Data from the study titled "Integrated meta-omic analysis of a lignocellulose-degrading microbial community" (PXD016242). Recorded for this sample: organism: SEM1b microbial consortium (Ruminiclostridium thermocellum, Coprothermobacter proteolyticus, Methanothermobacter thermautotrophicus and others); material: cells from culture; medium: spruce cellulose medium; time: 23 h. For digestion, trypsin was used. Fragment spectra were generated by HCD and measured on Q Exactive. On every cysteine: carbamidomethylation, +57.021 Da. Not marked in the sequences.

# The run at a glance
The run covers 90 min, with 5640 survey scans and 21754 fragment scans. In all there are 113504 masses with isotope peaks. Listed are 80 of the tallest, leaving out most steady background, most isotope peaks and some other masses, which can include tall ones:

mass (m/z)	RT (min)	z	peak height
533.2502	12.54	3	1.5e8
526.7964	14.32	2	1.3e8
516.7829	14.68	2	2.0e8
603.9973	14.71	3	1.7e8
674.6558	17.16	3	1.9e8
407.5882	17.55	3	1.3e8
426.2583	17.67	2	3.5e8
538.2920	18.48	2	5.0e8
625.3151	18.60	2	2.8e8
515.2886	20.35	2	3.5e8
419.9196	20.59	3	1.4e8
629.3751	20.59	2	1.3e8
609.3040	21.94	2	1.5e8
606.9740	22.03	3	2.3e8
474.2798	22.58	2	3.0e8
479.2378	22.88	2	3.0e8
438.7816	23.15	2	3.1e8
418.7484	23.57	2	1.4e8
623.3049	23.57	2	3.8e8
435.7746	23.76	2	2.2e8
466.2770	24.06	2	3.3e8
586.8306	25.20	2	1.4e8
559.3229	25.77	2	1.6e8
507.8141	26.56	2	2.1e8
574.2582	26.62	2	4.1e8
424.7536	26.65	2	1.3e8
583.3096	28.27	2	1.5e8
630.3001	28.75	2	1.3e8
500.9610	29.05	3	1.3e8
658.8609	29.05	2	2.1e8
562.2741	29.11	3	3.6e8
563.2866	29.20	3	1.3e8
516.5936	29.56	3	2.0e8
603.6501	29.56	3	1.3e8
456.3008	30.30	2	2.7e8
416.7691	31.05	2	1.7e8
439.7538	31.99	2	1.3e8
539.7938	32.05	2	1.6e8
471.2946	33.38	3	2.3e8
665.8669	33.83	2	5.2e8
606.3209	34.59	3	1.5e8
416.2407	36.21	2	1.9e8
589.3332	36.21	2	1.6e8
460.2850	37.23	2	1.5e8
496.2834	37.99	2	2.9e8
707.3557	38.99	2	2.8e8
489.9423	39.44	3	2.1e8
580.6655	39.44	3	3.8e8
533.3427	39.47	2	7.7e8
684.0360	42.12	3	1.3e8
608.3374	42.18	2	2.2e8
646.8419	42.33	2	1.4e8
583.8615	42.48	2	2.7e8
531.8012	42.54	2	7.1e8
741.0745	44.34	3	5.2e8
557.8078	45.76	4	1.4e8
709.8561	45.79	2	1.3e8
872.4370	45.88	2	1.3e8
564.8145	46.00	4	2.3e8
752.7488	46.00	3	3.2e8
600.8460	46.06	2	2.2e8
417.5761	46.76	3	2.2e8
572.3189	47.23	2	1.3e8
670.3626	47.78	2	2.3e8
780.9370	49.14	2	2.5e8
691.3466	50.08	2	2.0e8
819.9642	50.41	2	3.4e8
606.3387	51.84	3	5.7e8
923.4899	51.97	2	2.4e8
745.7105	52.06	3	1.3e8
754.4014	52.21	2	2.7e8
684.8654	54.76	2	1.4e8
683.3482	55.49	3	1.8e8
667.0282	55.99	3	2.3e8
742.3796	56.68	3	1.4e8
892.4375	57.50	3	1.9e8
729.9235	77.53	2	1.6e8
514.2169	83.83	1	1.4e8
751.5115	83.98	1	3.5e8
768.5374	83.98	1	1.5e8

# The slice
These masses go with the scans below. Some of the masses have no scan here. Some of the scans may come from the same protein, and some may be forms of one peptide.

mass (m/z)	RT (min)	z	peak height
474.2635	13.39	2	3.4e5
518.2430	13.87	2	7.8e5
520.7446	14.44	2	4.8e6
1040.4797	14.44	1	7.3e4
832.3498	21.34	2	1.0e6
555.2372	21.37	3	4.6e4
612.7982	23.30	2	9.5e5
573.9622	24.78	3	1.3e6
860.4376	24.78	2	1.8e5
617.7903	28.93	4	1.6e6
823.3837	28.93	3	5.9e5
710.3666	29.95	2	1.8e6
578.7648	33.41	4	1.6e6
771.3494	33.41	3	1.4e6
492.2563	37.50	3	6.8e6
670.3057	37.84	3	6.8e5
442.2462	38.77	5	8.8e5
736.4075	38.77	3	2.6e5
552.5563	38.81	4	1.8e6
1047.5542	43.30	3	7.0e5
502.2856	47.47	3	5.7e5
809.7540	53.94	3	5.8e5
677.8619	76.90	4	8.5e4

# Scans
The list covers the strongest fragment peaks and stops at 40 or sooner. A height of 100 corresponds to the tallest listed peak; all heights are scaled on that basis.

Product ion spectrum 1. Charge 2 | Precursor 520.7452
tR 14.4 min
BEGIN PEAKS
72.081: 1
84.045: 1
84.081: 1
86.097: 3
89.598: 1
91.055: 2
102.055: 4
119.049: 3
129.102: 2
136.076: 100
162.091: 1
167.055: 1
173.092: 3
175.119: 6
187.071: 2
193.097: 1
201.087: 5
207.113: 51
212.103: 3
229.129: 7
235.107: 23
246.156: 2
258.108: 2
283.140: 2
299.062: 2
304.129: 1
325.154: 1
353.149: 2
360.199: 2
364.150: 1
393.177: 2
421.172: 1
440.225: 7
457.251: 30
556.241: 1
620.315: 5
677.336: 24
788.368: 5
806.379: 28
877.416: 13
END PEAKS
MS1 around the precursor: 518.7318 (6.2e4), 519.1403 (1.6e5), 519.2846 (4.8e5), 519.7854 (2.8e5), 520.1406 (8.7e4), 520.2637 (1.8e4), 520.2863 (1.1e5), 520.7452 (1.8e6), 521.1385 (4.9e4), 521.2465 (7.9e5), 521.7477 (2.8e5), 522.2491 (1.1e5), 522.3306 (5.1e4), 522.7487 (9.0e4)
Annotation: {"84.045": "Imm-E-H2O", "102.055": "Imm-E", "136.076": "Imm-Y", "173.092": "internal AE-CO", "175.119": "y1", "187.071": "internal EG", "201.087": "internal AE", "207.113": "a2", "212.103": "internal PN", "229.129": "y4^2", "235.107": "b2", "246.156": "y2", "258.108": "internal AEG", "283.140": "internal PNA", "360.199": "y3", "364.150": "b3", "393.177": "a4", "421.172": "b4", "440.225": "y4-NH3", "457.251": "y4", "620.315": "y5", "677.336": "y6", "788.368": "y7-H2O", "806.379": "y7", "877.416": "y8"}
Best match: YAEGYPNAR
Estimated confidence: 99%
Other possibilities: -

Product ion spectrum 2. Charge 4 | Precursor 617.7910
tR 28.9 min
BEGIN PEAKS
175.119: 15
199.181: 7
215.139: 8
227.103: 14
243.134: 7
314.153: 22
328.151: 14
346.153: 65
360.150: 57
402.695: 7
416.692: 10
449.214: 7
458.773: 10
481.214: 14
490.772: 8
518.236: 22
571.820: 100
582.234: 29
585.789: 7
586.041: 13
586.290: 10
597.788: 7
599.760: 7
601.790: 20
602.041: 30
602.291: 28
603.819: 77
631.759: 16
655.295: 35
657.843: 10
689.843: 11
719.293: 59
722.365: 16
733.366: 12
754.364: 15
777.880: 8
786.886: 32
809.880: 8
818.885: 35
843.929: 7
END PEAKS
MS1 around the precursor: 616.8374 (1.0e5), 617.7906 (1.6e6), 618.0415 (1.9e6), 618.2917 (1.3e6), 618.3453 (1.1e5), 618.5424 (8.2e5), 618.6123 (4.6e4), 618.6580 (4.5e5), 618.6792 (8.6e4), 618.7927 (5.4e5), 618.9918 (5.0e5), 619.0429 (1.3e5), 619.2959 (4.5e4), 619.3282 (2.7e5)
Annotation: {"175.119": "y1", "215.139": "internal IE-CO", "227.103": "internal PE", "243.134": "internal IE", "360.150": "b5^2", "416.692": "b6^2", "458.773": "y7-CH4SO^2", "481.214": "b7^2", "490.772": "y7^2", "518.236": "b4-CH4SO", "571.820": "y9-CH4SO^2", "582.234": "b4", "601.790": "prec-CH4SO^4", "602.041": "prec-CH4SO^4 iso1", "602.291": "prec-CH4SO^4 iso2", "603.819": "y9^2", "631.759": "b10^2", "655.295": "b5-CH4SO", "657.843": "y11-CH4SO^2", "689.843": "y11^2", "719.293": "b5", "722.365": "y12-CH4SO^2", "754.364": "y12^2", "786.886": "y13-CH4SO^2", "809.880": "y13-H2O^2", "818.885": "y13^2"}
Best match: M[Oxidation]RYDHIEEGDPEIFELM[Oxidation]RR
Estimated confidence: 90%
Other possibilities: -

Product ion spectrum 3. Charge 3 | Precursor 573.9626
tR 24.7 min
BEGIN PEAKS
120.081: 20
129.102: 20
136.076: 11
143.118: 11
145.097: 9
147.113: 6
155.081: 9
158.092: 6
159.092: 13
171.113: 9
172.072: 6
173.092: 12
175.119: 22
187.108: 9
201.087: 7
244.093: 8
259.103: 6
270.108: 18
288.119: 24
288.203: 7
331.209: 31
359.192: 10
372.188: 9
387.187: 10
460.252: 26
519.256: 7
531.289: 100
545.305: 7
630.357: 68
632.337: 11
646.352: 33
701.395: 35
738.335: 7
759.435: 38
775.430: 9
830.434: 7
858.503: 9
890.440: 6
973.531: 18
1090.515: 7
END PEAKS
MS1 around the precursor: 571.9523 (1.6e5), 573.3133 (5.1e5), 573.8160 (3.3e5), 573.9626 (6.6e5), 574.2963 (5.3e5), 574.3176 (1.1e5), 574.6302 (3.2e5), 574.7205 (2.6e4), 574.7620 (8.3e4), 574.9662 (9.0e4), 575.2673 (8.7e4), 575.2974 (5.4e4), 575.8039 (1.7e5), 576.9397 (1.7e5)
Annotation: {"120.081": "Imm-F", "143.118": "internal AV-CO", "158.092": "y1-NH3", "171.113": "internal AV", "172.072": "internal GN", "173.092": "internal EA-CO", "175.119": "y1", "201.087": "internal EA", "244.093": "internal NE", "259.103": "internal SGN", "331.209": "y3", "372.188": "b4", "460.252": "y4", "519.256": "b5", "531.289": "y5", "630.357": "y6", "632.337": "b6", "701.395": "y7", "830.434": "y8", "890.440": "b9", "1090.515": "b11"}
Best match: GDKAFLSGNEAVAEGVR
Estimated confidence: 99%
Other possibilities: -

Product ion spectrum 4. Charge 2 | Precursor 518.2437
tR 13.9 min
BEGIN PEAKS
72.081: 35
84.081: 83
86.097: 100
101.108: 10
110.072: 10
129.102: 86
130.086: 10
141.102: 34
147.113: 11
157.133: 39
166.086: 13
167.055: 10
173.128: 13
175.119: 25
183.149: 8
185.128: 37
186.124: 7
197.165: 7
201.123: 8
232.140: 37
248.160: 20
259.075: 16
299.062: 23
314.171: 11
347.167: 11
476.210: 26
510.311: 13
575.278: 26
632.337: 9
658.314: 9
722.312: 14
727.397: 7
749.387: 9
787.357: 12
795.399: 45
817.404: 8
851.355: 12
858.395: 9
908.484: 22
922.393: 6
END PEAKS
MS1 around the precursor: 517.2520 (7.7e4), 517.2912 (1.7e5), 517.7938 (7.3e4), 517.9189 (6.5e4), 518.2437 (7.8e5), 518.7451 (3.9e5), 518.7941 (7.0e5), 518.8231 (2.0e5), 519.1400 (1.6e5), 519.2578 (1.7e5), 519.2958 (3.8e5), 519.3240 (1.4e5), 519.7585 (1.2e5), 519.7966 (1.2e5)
Annotation: {"72.081": "Imm-V", "86.097": "Imm-L/I", "157.133": "a2", "175.119": "y1", "185.128": "b2", "232.140": "y2", "314.171": "b3", "347.167": "y3", "476.210": "y4", "575.278": "y5", "658.314": "y6-CH4SO", "722.312": "y6", "787.357": "y7-CH4SO", "851.355": "y7", "858.395": "y8-CH4SO", "922.393": "y8"}
Best match: LAEM[Oxidation]VEDGR
Estimated confidence: 99%
Other possibilities: -

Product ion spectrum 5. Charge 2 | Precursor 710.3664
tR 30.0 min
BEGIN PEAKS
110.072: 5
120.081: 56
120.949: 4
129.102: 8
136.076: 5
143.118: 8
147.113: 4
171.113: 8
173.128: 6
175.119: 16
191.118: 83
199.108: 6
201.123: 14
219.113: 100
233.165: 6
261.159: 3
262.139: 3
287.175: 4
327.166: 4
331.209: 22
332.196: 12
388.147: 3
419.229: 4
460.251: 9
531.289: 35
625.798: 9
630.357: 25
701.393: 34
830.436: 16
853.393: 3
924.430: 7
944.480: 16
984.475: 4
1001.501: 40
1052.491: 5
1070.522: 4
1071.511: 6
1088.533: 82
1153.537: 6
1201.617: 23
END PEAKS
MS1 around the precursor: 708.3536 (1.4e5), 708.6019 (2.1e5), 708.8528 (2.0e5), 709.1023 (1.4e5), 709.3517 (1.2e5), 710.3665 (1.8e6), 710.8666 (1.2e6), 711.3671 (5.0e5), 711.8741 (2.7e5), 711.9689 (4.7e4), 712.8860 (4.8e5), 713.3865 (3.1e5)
Relative to scan 3, this peptide measures about 300.15 Da lighter. Shared peaks include scan 3's y1, y3, y4, y5, y6, y7 and y8. Shifted by that mass: scan 3's b5 to 219.113 (b2 here), b6 to 332.196 (b3 here).
Annotation: {"120.081": "Imm-F", "143.118": "internal AV-CO", "171.113": "internal AV", "173.128": "internal LS-CO", "175.119": "y1", "191.118": "a2", "201.123": "internal LS", "219.113": "b2", "233.165": "internal FL-CO", "261.159": "internal FL", "331.209": "y3", "332.196": "b3", "388.147": "internal SGNE", "419.229": "b4", "460.251": "y4", "531.289": "y5", "630.357": "y6", "701.393": "y7", "830.436": "y8", "944.480": "y9", "984.475": "y10-NH3", "1001.501": "y10", "1070.522": "y11-H2O", "1071.511": "b11-H2O", "1088.533": "y11", "1201.617": "y12"}
Best match: AFLSGNEAVAEGVR
Estimated confidence: 99%
Other possibilities: -

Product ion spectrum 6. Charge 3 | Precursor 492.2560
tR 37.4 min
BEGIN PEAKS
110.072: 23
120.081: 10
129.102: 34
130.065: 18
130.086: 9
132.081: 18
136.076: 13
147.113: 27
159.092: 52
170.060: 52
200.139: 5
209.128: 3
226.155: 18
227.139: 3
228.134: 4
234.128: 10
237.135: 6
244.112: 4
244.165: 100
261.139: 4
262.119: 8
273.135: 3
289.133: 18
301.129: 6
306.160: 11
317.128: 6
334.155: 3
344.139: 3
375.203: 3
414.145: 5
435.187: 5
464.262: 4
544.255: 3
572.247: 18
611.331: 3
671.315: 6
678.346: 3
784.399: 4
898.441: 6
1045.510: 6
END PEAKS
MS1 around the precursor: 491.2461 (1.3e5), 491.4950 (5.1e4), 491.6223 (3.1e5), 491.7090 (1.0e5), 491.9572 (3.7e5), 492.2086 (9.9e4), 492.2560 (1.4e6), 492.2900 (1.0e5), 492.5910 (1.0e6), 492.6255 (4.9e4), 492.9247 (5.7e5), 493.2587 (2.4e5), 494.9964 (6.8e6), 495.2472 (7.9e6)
Annotation: {"110.072": "Imm-H", "120.081": "Imm-F", "129.102": "y1-H2O", "130.086": "y1-NH3", "136.076": "Imm-Y", "147.113": "y1", "159.092": "Imm-W", "200.139": "internal NI-CO", "226.155": "y2-H2O", "227.139": "y2-NH3", "228.134": "internal NI", "237.135": "internal VH", "244.165": "y2", "262.119": "internal FN", "273.135": "internal HY-CO", "301.129": "internal HY", "306.160": "a2", "334.155": "b2", "375.203": "internal FNI", "435.187": "internal YGVD", "464.262": "internal NIVH", "544.255": "b4-NH3", "678.346": "y6"}
Best match: WFNIVHYGVDPK
Estimated confidence: 90%
Other possibilities: -

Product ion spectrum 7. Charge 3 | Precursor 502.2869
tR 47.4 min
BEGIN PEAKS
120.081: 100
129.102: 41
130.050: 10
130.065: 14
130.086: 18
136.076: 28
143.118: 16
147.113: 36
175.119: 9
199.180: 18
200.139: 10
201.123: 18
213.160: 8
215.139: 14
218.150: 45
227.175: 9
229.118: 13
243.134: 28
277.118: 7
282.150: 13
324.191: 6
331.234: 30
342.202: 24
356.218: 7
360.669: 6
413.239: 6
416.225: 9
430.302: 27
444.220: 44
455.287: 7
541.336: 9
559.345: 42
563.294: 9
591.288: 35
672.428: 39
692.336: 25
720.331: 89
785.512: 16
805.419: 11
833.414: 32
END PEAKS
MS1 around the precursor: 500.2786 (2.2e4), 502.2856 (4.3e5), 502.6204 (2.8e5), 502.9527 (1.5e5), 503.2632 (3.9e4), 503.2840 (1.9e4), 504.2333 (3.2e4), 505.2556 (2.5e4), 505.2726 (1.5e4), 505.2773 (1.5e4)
Annotation: {"120.081": "Imm-F", "129.102": "y1-H2O", "130.086": "y1-NH3", "147.113": "y1", "199.180": "internal LL-CO", "200.139": "y2-H2O", "201.123": "y2-NH3", "213.160": "internal VL", "215.139": "internal EL-CO", "218.150": "y2", "227.175": "internal LL", "229.118": "internal EV", "243.134": "internal EL", "277.118": "internal EF", "324.191": "internal LEV-H2O", "331.234": "y3", "342.202": "internal LEV", "356.218": "internal ELL", "360.669": "b6^2", "413.239": "internal EVLA", "416.225": "a4", "430.302": "y4", "444.220": "b4", "455.287": "internal LLEV", "541.336": "y5-H2O", "559.345": "y5", "563.294": "a5", "591.288": "b5", "672.428": "y6", "692.336": "a6", "720.331": "b6", "785.512": "y7", "805.419": "a7", "833.414": "b7"}
Best match: GRTEFELLEVLAK
Estimated confidence: 99%
Other possibilities: -

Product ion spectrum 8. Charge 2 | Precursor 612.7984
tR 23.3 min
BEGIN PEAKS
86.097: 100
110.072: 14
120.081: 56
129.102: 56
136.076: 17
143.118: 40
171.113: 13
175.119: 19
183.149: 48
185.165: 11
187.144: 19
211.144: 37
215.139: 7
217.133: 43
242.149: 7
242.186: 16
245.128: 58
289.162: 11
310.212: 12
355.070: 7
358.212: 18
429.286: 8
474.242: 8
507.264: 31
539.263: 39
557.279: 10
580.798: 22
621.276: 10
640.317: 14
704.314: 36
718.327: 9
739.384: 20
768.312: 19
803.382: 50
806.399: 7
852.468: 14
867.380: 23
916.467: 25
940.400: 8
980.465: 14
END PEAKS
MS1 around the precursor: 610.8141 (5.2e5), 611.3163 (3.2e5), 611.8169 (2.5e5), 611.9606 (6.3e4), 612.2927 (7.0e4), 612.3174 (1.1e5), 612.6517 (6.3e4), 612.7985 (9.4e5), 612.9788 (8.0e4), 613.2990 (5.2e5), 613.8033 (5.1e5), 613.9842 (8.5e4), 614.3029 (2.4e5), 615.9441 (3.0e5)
Annotation: {"86.097": "Imm-L/I", "120.081": "Imm-F", "175.119": "y1", "183.149": "internal PI-CO", "211.144": "internal PI", "217.133": "a2", "245.128": "b2", "289.162": "y2", "310.212": "internal PIV", "358.212": "b3", "474.242": "y4", "507.264": "y9-CH4SO^2", "539.263": "y9^2", "557.279": "y5-CH4SO", "580.798": "prec-CH4SO^2", "621.276": "y5", "704.314": "y6-CH4SO", "718.327": "internal PIVM[Oxidation]M[Oxidation]N", "768.312": "y6", "803.382": "y7-CH4SO", "867.380": "y7", "916.467": "y8-CH4SO", "980.465": "y8"}
Best match: FPIVM[Oxidation]M[Oxidation]NANR
Estimated confidence: 99%
Other possibilities: -

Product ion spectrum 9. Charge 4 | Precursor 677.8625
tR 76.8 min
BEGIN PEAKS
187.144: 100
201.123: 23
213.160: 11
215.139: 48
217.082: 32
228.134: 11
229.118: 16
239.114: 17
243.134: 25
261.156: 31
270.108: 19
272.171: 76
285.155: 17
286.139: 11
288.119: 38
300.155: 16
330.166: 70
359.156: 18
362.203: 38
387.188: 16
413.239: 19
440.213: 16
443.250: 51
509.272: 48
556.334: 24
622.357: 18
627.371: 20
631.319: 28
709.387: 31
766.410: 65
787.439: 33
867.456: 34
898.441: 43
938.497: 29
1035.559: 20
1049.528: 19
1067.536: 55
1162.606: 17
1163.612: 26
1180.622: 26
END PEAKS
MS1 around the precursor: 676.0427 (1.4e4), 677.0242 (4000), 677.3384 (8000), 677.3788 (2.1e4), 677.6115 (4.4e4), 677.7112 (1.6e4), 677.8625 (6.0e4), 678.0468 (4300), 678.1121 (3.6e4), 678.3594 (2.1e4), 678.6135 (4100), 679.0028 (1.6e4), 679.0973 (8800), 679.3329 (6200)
Annotation: {"187.144": "a2", "201.123": "internal SI", "213.160": "internal VL", "215.139": "b2", "217.082": "internal SE", "228.134": "internal NL", "229.118": "internal LD", "243.134": "internal LE", "261.156": "y2", "270.108": "internal ASE-H2O", "288.119": "internal ASE", "300.155": "internal EAV", "330.166": "b3", "359.156": "internal ASEA", "362.203": "y3", "387.188": "internal SEAV", "413.239": "internal DLIA", "443.250": "b4", "509.272": "y4", "556.334": "b5", "622.357": "y5", "627.371": "b6", "709.387": "y6", "766.410": "y7", "867.456": "y8", "938.497": "y9", "1049.528": "y10-H2O", "1067.536": "y10", "1162.606": "y11-H2O", "1163.612": "y11-H2O iso1", "1180.622": "y11"}
Best match: TLDLIASENLASEAVLEATGSIFTNK selected as M+1
Estimated confidence: 98%
Other possibilities: -

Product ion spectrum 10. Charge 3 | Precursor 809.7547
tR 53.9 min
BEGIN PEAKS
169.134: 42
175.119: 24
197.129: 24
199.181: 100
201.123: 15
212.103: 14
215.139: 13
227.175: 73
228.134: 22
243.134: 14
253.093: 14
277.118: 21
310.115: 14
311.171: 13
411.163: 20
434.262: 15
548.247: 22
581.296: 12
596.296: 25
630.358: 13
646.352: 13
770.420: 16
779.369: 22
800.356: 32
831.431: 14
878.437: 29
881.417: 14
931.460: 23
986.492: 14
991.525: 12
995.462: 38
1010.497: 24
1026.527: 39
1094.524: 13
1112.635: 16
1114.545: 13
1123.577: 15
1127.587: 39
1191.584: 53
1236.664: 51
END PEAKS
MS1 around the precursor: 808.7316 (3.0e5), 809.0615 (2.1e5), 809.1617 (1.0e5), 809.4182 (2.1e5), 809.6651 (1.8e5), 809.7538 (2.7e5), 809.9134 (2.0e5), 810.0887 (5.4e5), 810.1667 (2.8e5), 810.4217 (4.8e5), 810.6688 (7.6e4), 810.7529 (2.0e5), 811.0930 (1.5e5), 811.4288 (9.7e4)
Annotation: {"169.134": "internal PV-CO", "197.129": "internal PV", "199.181": "a2", "201.123": "internal SL", "215.139": "internal LT", "227.175": "b2", "243.134": "internal EL", "253.093": "internal HD", "277.118": "internal FE", "310.115": "internal GHD", "311.171": "internal PVN", "411.163": "internal TGHD", "434.262": "y4", "581.296": "y5", "596.296": "y10^2", "881.417": "y7", "931.460": "y8-CH4SO", "995.462": "y8", "1026.527": "b9", "1094.524": "y9", "1123.577": "b10", "1127.587": "y10-CH4SO", "1191.584": "y10", "1236.664": "b11"}
Best match: LLFELTGHDPLPVNNWM[Oxidation]SSLK
Estimated confidence: 90%
Other possibilities: -

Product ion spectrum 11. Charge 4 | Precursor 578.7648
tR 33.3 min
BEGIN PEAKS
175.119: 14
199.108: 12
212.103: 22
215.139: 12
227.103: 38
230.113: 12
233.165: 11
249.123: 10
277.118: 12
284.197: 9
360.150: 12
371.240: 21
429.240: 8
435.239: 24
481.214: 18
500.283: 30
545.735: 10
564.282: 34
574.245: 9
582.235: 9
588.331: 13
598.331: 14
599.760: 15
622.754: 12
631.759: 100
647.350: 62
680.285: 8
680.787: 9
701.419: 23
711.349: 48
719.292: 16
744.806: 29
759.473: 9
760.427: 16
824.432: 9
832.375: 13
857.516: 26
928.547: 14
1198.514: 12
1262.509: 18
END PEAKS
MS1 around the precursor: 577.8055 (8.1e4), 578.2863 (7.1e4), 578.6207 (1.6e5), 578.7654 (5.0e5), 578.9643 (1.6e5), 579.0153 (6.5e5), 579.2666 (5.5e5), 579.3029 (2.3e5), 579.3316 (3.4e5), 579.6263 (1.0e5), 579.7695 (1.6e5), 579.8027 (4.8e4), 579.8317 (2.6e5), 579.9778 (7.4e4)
Compared with scan 2, the neutral mass is about 156.10 Da lighter. Recurring here: scan 2's b4, b5, b5^2, b7^2, b10^2 and y1.
Annotation: {"175.119": "y1", "199.108": "internal PE-CO", "227.103": "internal PE", "249.123": "internal FE-CO", "277.118": "internal FE", "360.150": "b5^2", "371.240": "y3-CH4SO", "435.239": "y3", "481.214": "b7^2", "500.283": "y4-CH4SO", "545.735": "b8^2", "564.282": "y4", "574.245": "b9^2", "582.235": "b4", "622.754": "b10-H2O^2", "631.759": "b10^2", "647.350": "y5-CH4SO", "680.285": "b11^2", "680.787": "b11^2 iso1", "711.349": "y5", "719.292": "b5", "744.806": "b12^2", "824.432": "y6", "832.375": "b6", "1198.514": "b10-CH4SO", "1262.509": "b10"}
Best match: M[Oxidation]RYDHIEEGDPEIFELM[Oxidation]R
Estimated confidence: 99%
Other possibilities: -

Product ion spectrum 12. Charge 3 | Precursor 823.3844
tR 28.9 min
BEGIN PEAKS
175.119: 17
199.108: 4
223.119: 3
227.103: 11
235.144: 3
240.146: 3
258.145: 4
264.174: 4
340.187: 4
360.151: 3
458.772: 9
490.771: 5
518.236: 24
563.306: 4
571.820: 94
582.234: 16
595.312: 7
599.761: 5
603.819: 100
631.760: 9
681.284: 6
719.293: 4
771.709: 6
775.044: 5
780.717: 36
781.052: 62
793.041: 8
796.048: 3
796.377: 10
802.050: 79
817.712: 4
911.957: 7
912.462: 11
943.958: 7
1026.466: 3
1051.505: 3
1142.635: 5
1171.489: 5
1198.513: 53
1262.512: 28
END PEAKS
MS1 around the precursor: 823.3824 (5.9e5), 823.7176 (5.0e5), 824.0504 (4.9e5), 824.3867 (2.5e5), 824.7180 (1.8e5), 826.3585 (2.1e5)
Same neutral mass as scan 2, at another charge and at about the same time. Shared peaks include scan 2's b4, b5, b5^2, b10^2, y1, y7^2 and y9^2.
Annotation: {"175.119": "y1", "240.146": "b2-CH4SO", "340.187": "internal PEI", "360.151": "b5^2", "458.772": "y7-CH4SO^2", "490.771": "y7^2", "518.236": "b4-CH4SO", "571.820": "y9-CH4SO^2", "582.234": "b4", "595.312": "y9-NH3^2", "603.819": "y9^2", "631.760": "b10^2", "719.293": "b5", "802.050": "prec-CH4SO^3", "817.712": "prec-NH3^3", "911.957": "y15-CH4SO^2", "912.462": "y15-CH4SO^2 iso1", "943.958": "y15^2", "1026.466": "b8-CH4SO", "1142.635": "y9-CH4SO", "1198.513": "b10-CH4SO", "1262.512": "b10"}
Best match: M[Oxidation]RYDHIEEGDPEIFELM[Oxidation]RR
Estimated confidence: 90%
Other possibilities: -

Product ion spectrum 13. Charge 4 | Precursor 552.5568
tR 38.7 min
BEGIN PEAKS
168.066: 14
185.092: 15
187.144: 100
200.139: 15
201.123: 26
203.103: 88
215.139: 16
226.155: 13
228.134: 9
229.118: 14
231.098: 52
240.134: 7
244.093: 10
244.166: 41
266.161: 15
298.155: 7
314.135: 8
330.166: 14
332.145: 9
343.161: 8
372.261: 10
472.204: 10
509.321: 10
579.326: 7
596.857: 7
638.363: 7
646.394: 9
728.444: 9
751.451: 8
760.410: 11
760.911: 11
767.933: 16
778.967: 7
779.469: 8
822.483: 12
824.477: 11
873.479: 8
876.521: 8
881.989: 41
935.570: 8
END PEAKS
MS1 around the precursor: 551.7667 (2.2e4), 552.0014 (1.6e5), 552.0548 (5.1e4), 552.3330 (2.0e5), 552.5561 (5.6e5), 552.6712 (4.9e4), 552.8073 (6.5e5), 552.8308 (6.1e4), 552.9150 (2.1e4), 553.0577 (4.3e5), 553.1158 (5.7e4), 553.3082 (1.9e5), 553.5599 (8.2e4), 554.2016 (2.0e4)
Annotation: {"187.144": "internal TI-CO", "200.139": "internal LN-CO", "201.123": "internal ID-CO", "203.103": "a2", "215.139": "internal TI", "226.155": "y2-H2O", "228.134": "internal LN", "229.118": "internal ID", "231.098": "b2", "244.093": "internal NE", "244.166": "y2", "266.161": "internal HK", "314.135": "b3-H2O", "330.166": "internal TID", "332.145": "b3", "343.161": "internal DLN", "372.261": "y3", "472.204": "internal DLNE", "509.321": "y4", "596.857": "y10^2", "638.363": "y5", "646.394": "y11^2", "751.451": "y6", "767.933": "y13^2", "822.483": "y7", "824.477": "y14^2", "873.479": "y15-NH3^2", "881.989": "y15^2", "935.570": "y8"}
Best match: TETIDLNEVEKLALEHKPK
Estimated confidence: 99%
Other possibilities: -

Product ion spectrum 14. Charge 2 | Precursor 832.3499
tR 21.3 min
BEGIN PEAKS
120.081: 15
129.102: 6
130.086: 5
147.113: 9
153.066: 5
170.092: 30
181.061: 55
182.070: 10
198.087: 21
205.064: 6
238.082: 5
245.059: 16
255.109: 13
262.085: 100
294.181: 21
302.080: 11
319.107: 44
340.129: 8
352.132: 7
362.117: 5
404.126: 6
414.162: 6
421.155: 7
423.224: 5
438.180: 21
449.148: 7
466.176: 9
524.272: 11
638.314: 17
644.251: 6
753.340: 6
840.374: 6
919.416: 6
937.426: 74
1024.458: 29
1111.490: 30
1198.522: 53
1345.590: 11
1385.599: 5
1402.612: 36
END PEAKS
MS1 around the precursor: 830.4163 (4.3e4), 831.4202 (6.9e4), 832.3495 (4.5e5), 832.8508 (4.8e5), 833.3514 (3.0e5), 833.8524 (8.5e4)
Annotation: {"120.081": "Imm-F", "129.102": "y1-H2O", "130.086": "y1-NH3", "147.113": "y1", "198.087": "b2-CH4SO", "205.064": "internal M[Oxidation]G", "245.059": "b2-NH3", "255.109": "b3-CH4SO", "262.085": "b2", "294.181": "y2", "302.080": "b3-NH3", "319.107": "b3", "352.132": "internal M[Oxidation]GF", "414.162": "internal PSDN", "423.224": "y3", "438.180": "a4", "449.148": "b4-NH3", "466.176": "b4", "524.272": "y4", "638.314": "y5", "644.251": "internal PSDNTE", "753.340": "y6", "840.374": "y7", "919.416": "y8-H2O", "937.426": "y8", "1024.458": "y9", "1111.490": "y10", "1198.522": "y11", "1345.590": "y12", "1402.612": "y13"}
Best match: NM[Oxidation]GFSSSPSDNTEFK
Estimated confidence: 99%
Other possibilities: -

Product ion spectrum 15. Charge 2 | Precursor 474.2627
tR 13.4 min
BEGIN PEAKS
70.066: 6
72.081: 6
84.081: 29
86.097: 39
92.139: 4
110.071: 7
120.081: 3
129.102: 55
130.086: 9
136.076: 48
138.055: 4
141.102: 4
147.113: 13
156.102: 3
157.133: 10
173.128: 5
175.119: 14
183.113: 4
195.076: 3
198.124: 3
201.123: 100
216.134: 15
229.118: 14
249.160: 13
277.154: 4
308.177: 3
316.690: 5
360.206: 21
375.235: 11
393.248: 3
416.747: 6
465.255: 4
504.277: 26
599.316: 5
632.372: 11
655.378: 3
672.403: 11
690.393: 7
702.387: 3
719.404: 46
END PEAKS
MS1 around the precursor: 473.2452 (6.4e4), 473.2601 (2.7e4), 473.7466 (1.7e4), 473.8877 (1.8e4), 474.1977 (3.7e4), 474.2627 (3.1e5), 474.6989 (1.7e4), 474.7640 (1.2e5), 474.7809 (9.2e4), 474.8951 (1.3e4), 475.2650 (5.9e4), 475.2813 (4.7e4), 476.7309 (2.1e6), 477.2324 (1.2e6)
Annotation: {"84.081": "Imm-K-NH3", "86.097": "Imm-L/I", "175.119": "y1", "198.124": "internal SK-H2O", "201.123": "a2", "216.134": "internal SK", "229.118": "b2", "308.177": "y5-NH3^2", "316.690": "y5^2", "360.206": "y6^2", "375.235": "y3", "416.747": "y7^2", "465.255": "prec-H2O^2", "504.277": "y4", "632.372": "y5", "719.404": "y6"}
Best match: DISKESIR
Estimated confidence: 95%
Other possibilities: -

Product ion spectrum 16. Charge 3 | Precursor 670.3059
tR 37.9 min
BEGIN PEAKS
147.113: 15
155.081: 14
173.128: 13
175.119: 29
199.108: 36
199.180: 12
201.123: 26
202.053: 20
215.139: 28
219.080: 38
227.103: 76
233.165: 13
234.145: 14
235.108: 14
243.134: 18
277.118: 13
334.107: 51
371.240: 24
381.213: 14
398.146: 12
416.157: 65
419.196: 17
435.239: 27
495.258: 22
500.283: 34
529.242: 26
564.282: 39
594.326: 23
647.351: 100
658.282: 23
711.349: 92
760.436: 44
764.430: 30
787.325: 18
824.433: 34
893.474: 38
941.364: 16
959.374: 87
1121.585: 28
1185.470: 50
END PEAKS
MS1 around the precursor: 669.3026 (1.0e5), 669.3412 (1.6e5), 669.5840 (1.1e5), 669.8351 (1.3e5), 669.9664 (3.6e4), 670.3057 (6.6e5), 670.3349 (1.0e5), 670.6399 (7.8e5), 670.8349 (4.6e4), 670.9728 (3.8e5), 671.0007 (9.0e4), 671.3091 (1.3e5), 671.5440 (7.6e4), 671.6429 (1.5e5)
Relative to scan 11, the neutral mass is about 303.13 Da lighter. Shared peaks include scan 11's y1, y3, y4, y5 and y6. Moved by the same mass: scan 11's b5 to 416.157 (b3 here), b6 to 529.242 (b4 here), b10 to 959.374 (b8 here).
Annotation: {"175.119": "y1", "199.108": "internal PE-CO", "215.139": "internal IE-CO", "227.103": "internal PE", "243.134": "internal IE", "277.118": "internal FE", "371.240": "y3-CH4SO", "398.146": "b3-H2O", "416.157": "b3", "435.239": "y3", "500.283": "y4-CH4SO", "529.242": "b4", "564.282": "y4", "647.351": "y5-CH4SO", "658.282": "b5", "711.349": "y5", "760.436": "y6-CH4SO", "787.325": "b6", "824.433": "y6", "941.364": "b8-H2O", "959.374": "b8", "1185.470": "b10"}
Best match: YDHIEEGDPEIFELM[Oxidation]R
Estimated confidence: 99%
Other possibilities: -
Likely interfering peptide: AM[Oxidation]DIEGIVNFSK [z=2] - y1 147.113, b2 219.080, y2 234.145, b3 334.107, y3 381.213, y4 495.258, y5 594.326, y7 764.430, y8 893.474, y10 1121.585

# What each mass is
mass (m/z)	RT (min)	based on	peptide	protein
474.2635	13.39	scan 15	DISKESIR	Pyruvate flavodoxin/ferredoxin oxidoreductase domain protein (A3DJ66)
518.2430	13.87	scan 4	LAEM[Oxidation]VEDGR	Pyruvate flavodoxin/ferredoxin oxidoreductase domain protein (A3DJ66)
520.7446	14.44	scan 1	YAEGYPNAR	glyA
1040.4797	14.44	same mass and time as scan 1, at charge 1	YAEGYPNAR	glyA
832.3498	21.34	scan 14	NM[Oxidation]GFSSSPSDNTEFK	Pyruvate flavodoxin/ferredoxin oxidoreductase domain protein (A3DJ66)
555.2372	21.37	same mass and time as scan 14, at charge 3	NM[Oxidation]GFSSSPSDNTEFK	Pyruvate flavodoxin/ferredoxin oxidoreductase domain protein (A3DJ66)
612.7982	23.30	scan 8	FPIVM[Oxidation]M[Oxidation]NANR	Pyruvate flavodoxin/ferredoxin oxidoreductase domain protein (A3DJ66)
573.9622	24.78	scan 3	GDKAFLSGNEAVAEGVR	Pyruvate flavodoxin/ferredoxin oxidoreductase domain protein (A3DJ66)
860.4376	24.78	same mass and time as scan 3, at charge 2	GDKAFLSGNEAVAEGVR	Pyruvate flavodoxin/ferredoxin oxidoreductase domain protein (A3DJ66)
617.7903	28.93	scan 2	M[Oxidation]RYDHIEEGDPEIFELM[Oxidation]RR	glyA
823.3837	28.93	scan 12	M[Oxidation]RYDHIEEGDPEIFELM[Oxidation]RR	glyA
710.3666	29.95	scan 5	AFLSGNEAVAEGVR	Pyruvate flavodoxin/ferredoxin oxidoreductase domain protein (A3DJ66)
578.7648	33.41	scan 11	M[Oxidation]RYDHIEEGDPEIFELM[Oxidation]R	glyA
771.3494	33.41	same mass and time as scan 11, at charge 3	M[Oxidation]RYDHIEEGDPEIFELM[Oxidation]R	glyA
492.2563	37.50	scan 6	WFNIVHYGVDPK	glyA
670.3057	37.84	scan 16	YDHIEEGDPEIFELM[Oxidation]R	glyA
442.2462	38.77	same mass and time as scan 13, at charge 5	TETIDLNEVEKLALEHKPK	glyA
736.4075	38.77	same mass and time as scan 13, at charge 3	TETIDLNEVEKLALEHKPK	glyA
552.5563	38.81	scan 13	TETIDLNEVEKLALEHKPK	glyA
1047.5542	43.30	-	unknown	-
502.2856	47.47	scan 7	GRTEFELLEVLAK	Threonine synthase (A3DF84)
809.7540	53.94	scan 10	LLFELTGHDPLPVNNWM[Oxidation]SSLK	Threonine synthase (A3DF84)
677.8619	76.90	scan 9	TLDLIASENLASEAVLEATGSIFTNK selected as M+1	glyA

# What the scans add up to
- Scans 1, 2, 6, 9, 11, 12, 13 and 16: 7 peptides of Serine hydroxymethyltransferase (glyA, B5Y8G6, Coprothermobacter proteolyticus). These scans cover residues 1-19, 27-61 and 137-167 of its 415 residues.
- Scans 3, 4, 5, 8, 14 and 15: 6 peptides of Pyruvate flavodoxin/ferredoxin oxidoreductase domain protein (Cthe_2796, A3DJ66, Acetivibrio thermocellus). These scans cover residues 2-18, 40-48, 100-109, 207-221 and 359-366 of its 395 residues.
- Scans 7 and 10: 2 peptides of Threonine synthase (Cthe_1381, A3DF84, Acetivibrio thermocellus). These scans cover residues 333-353 and 448-460 of its 499 residues.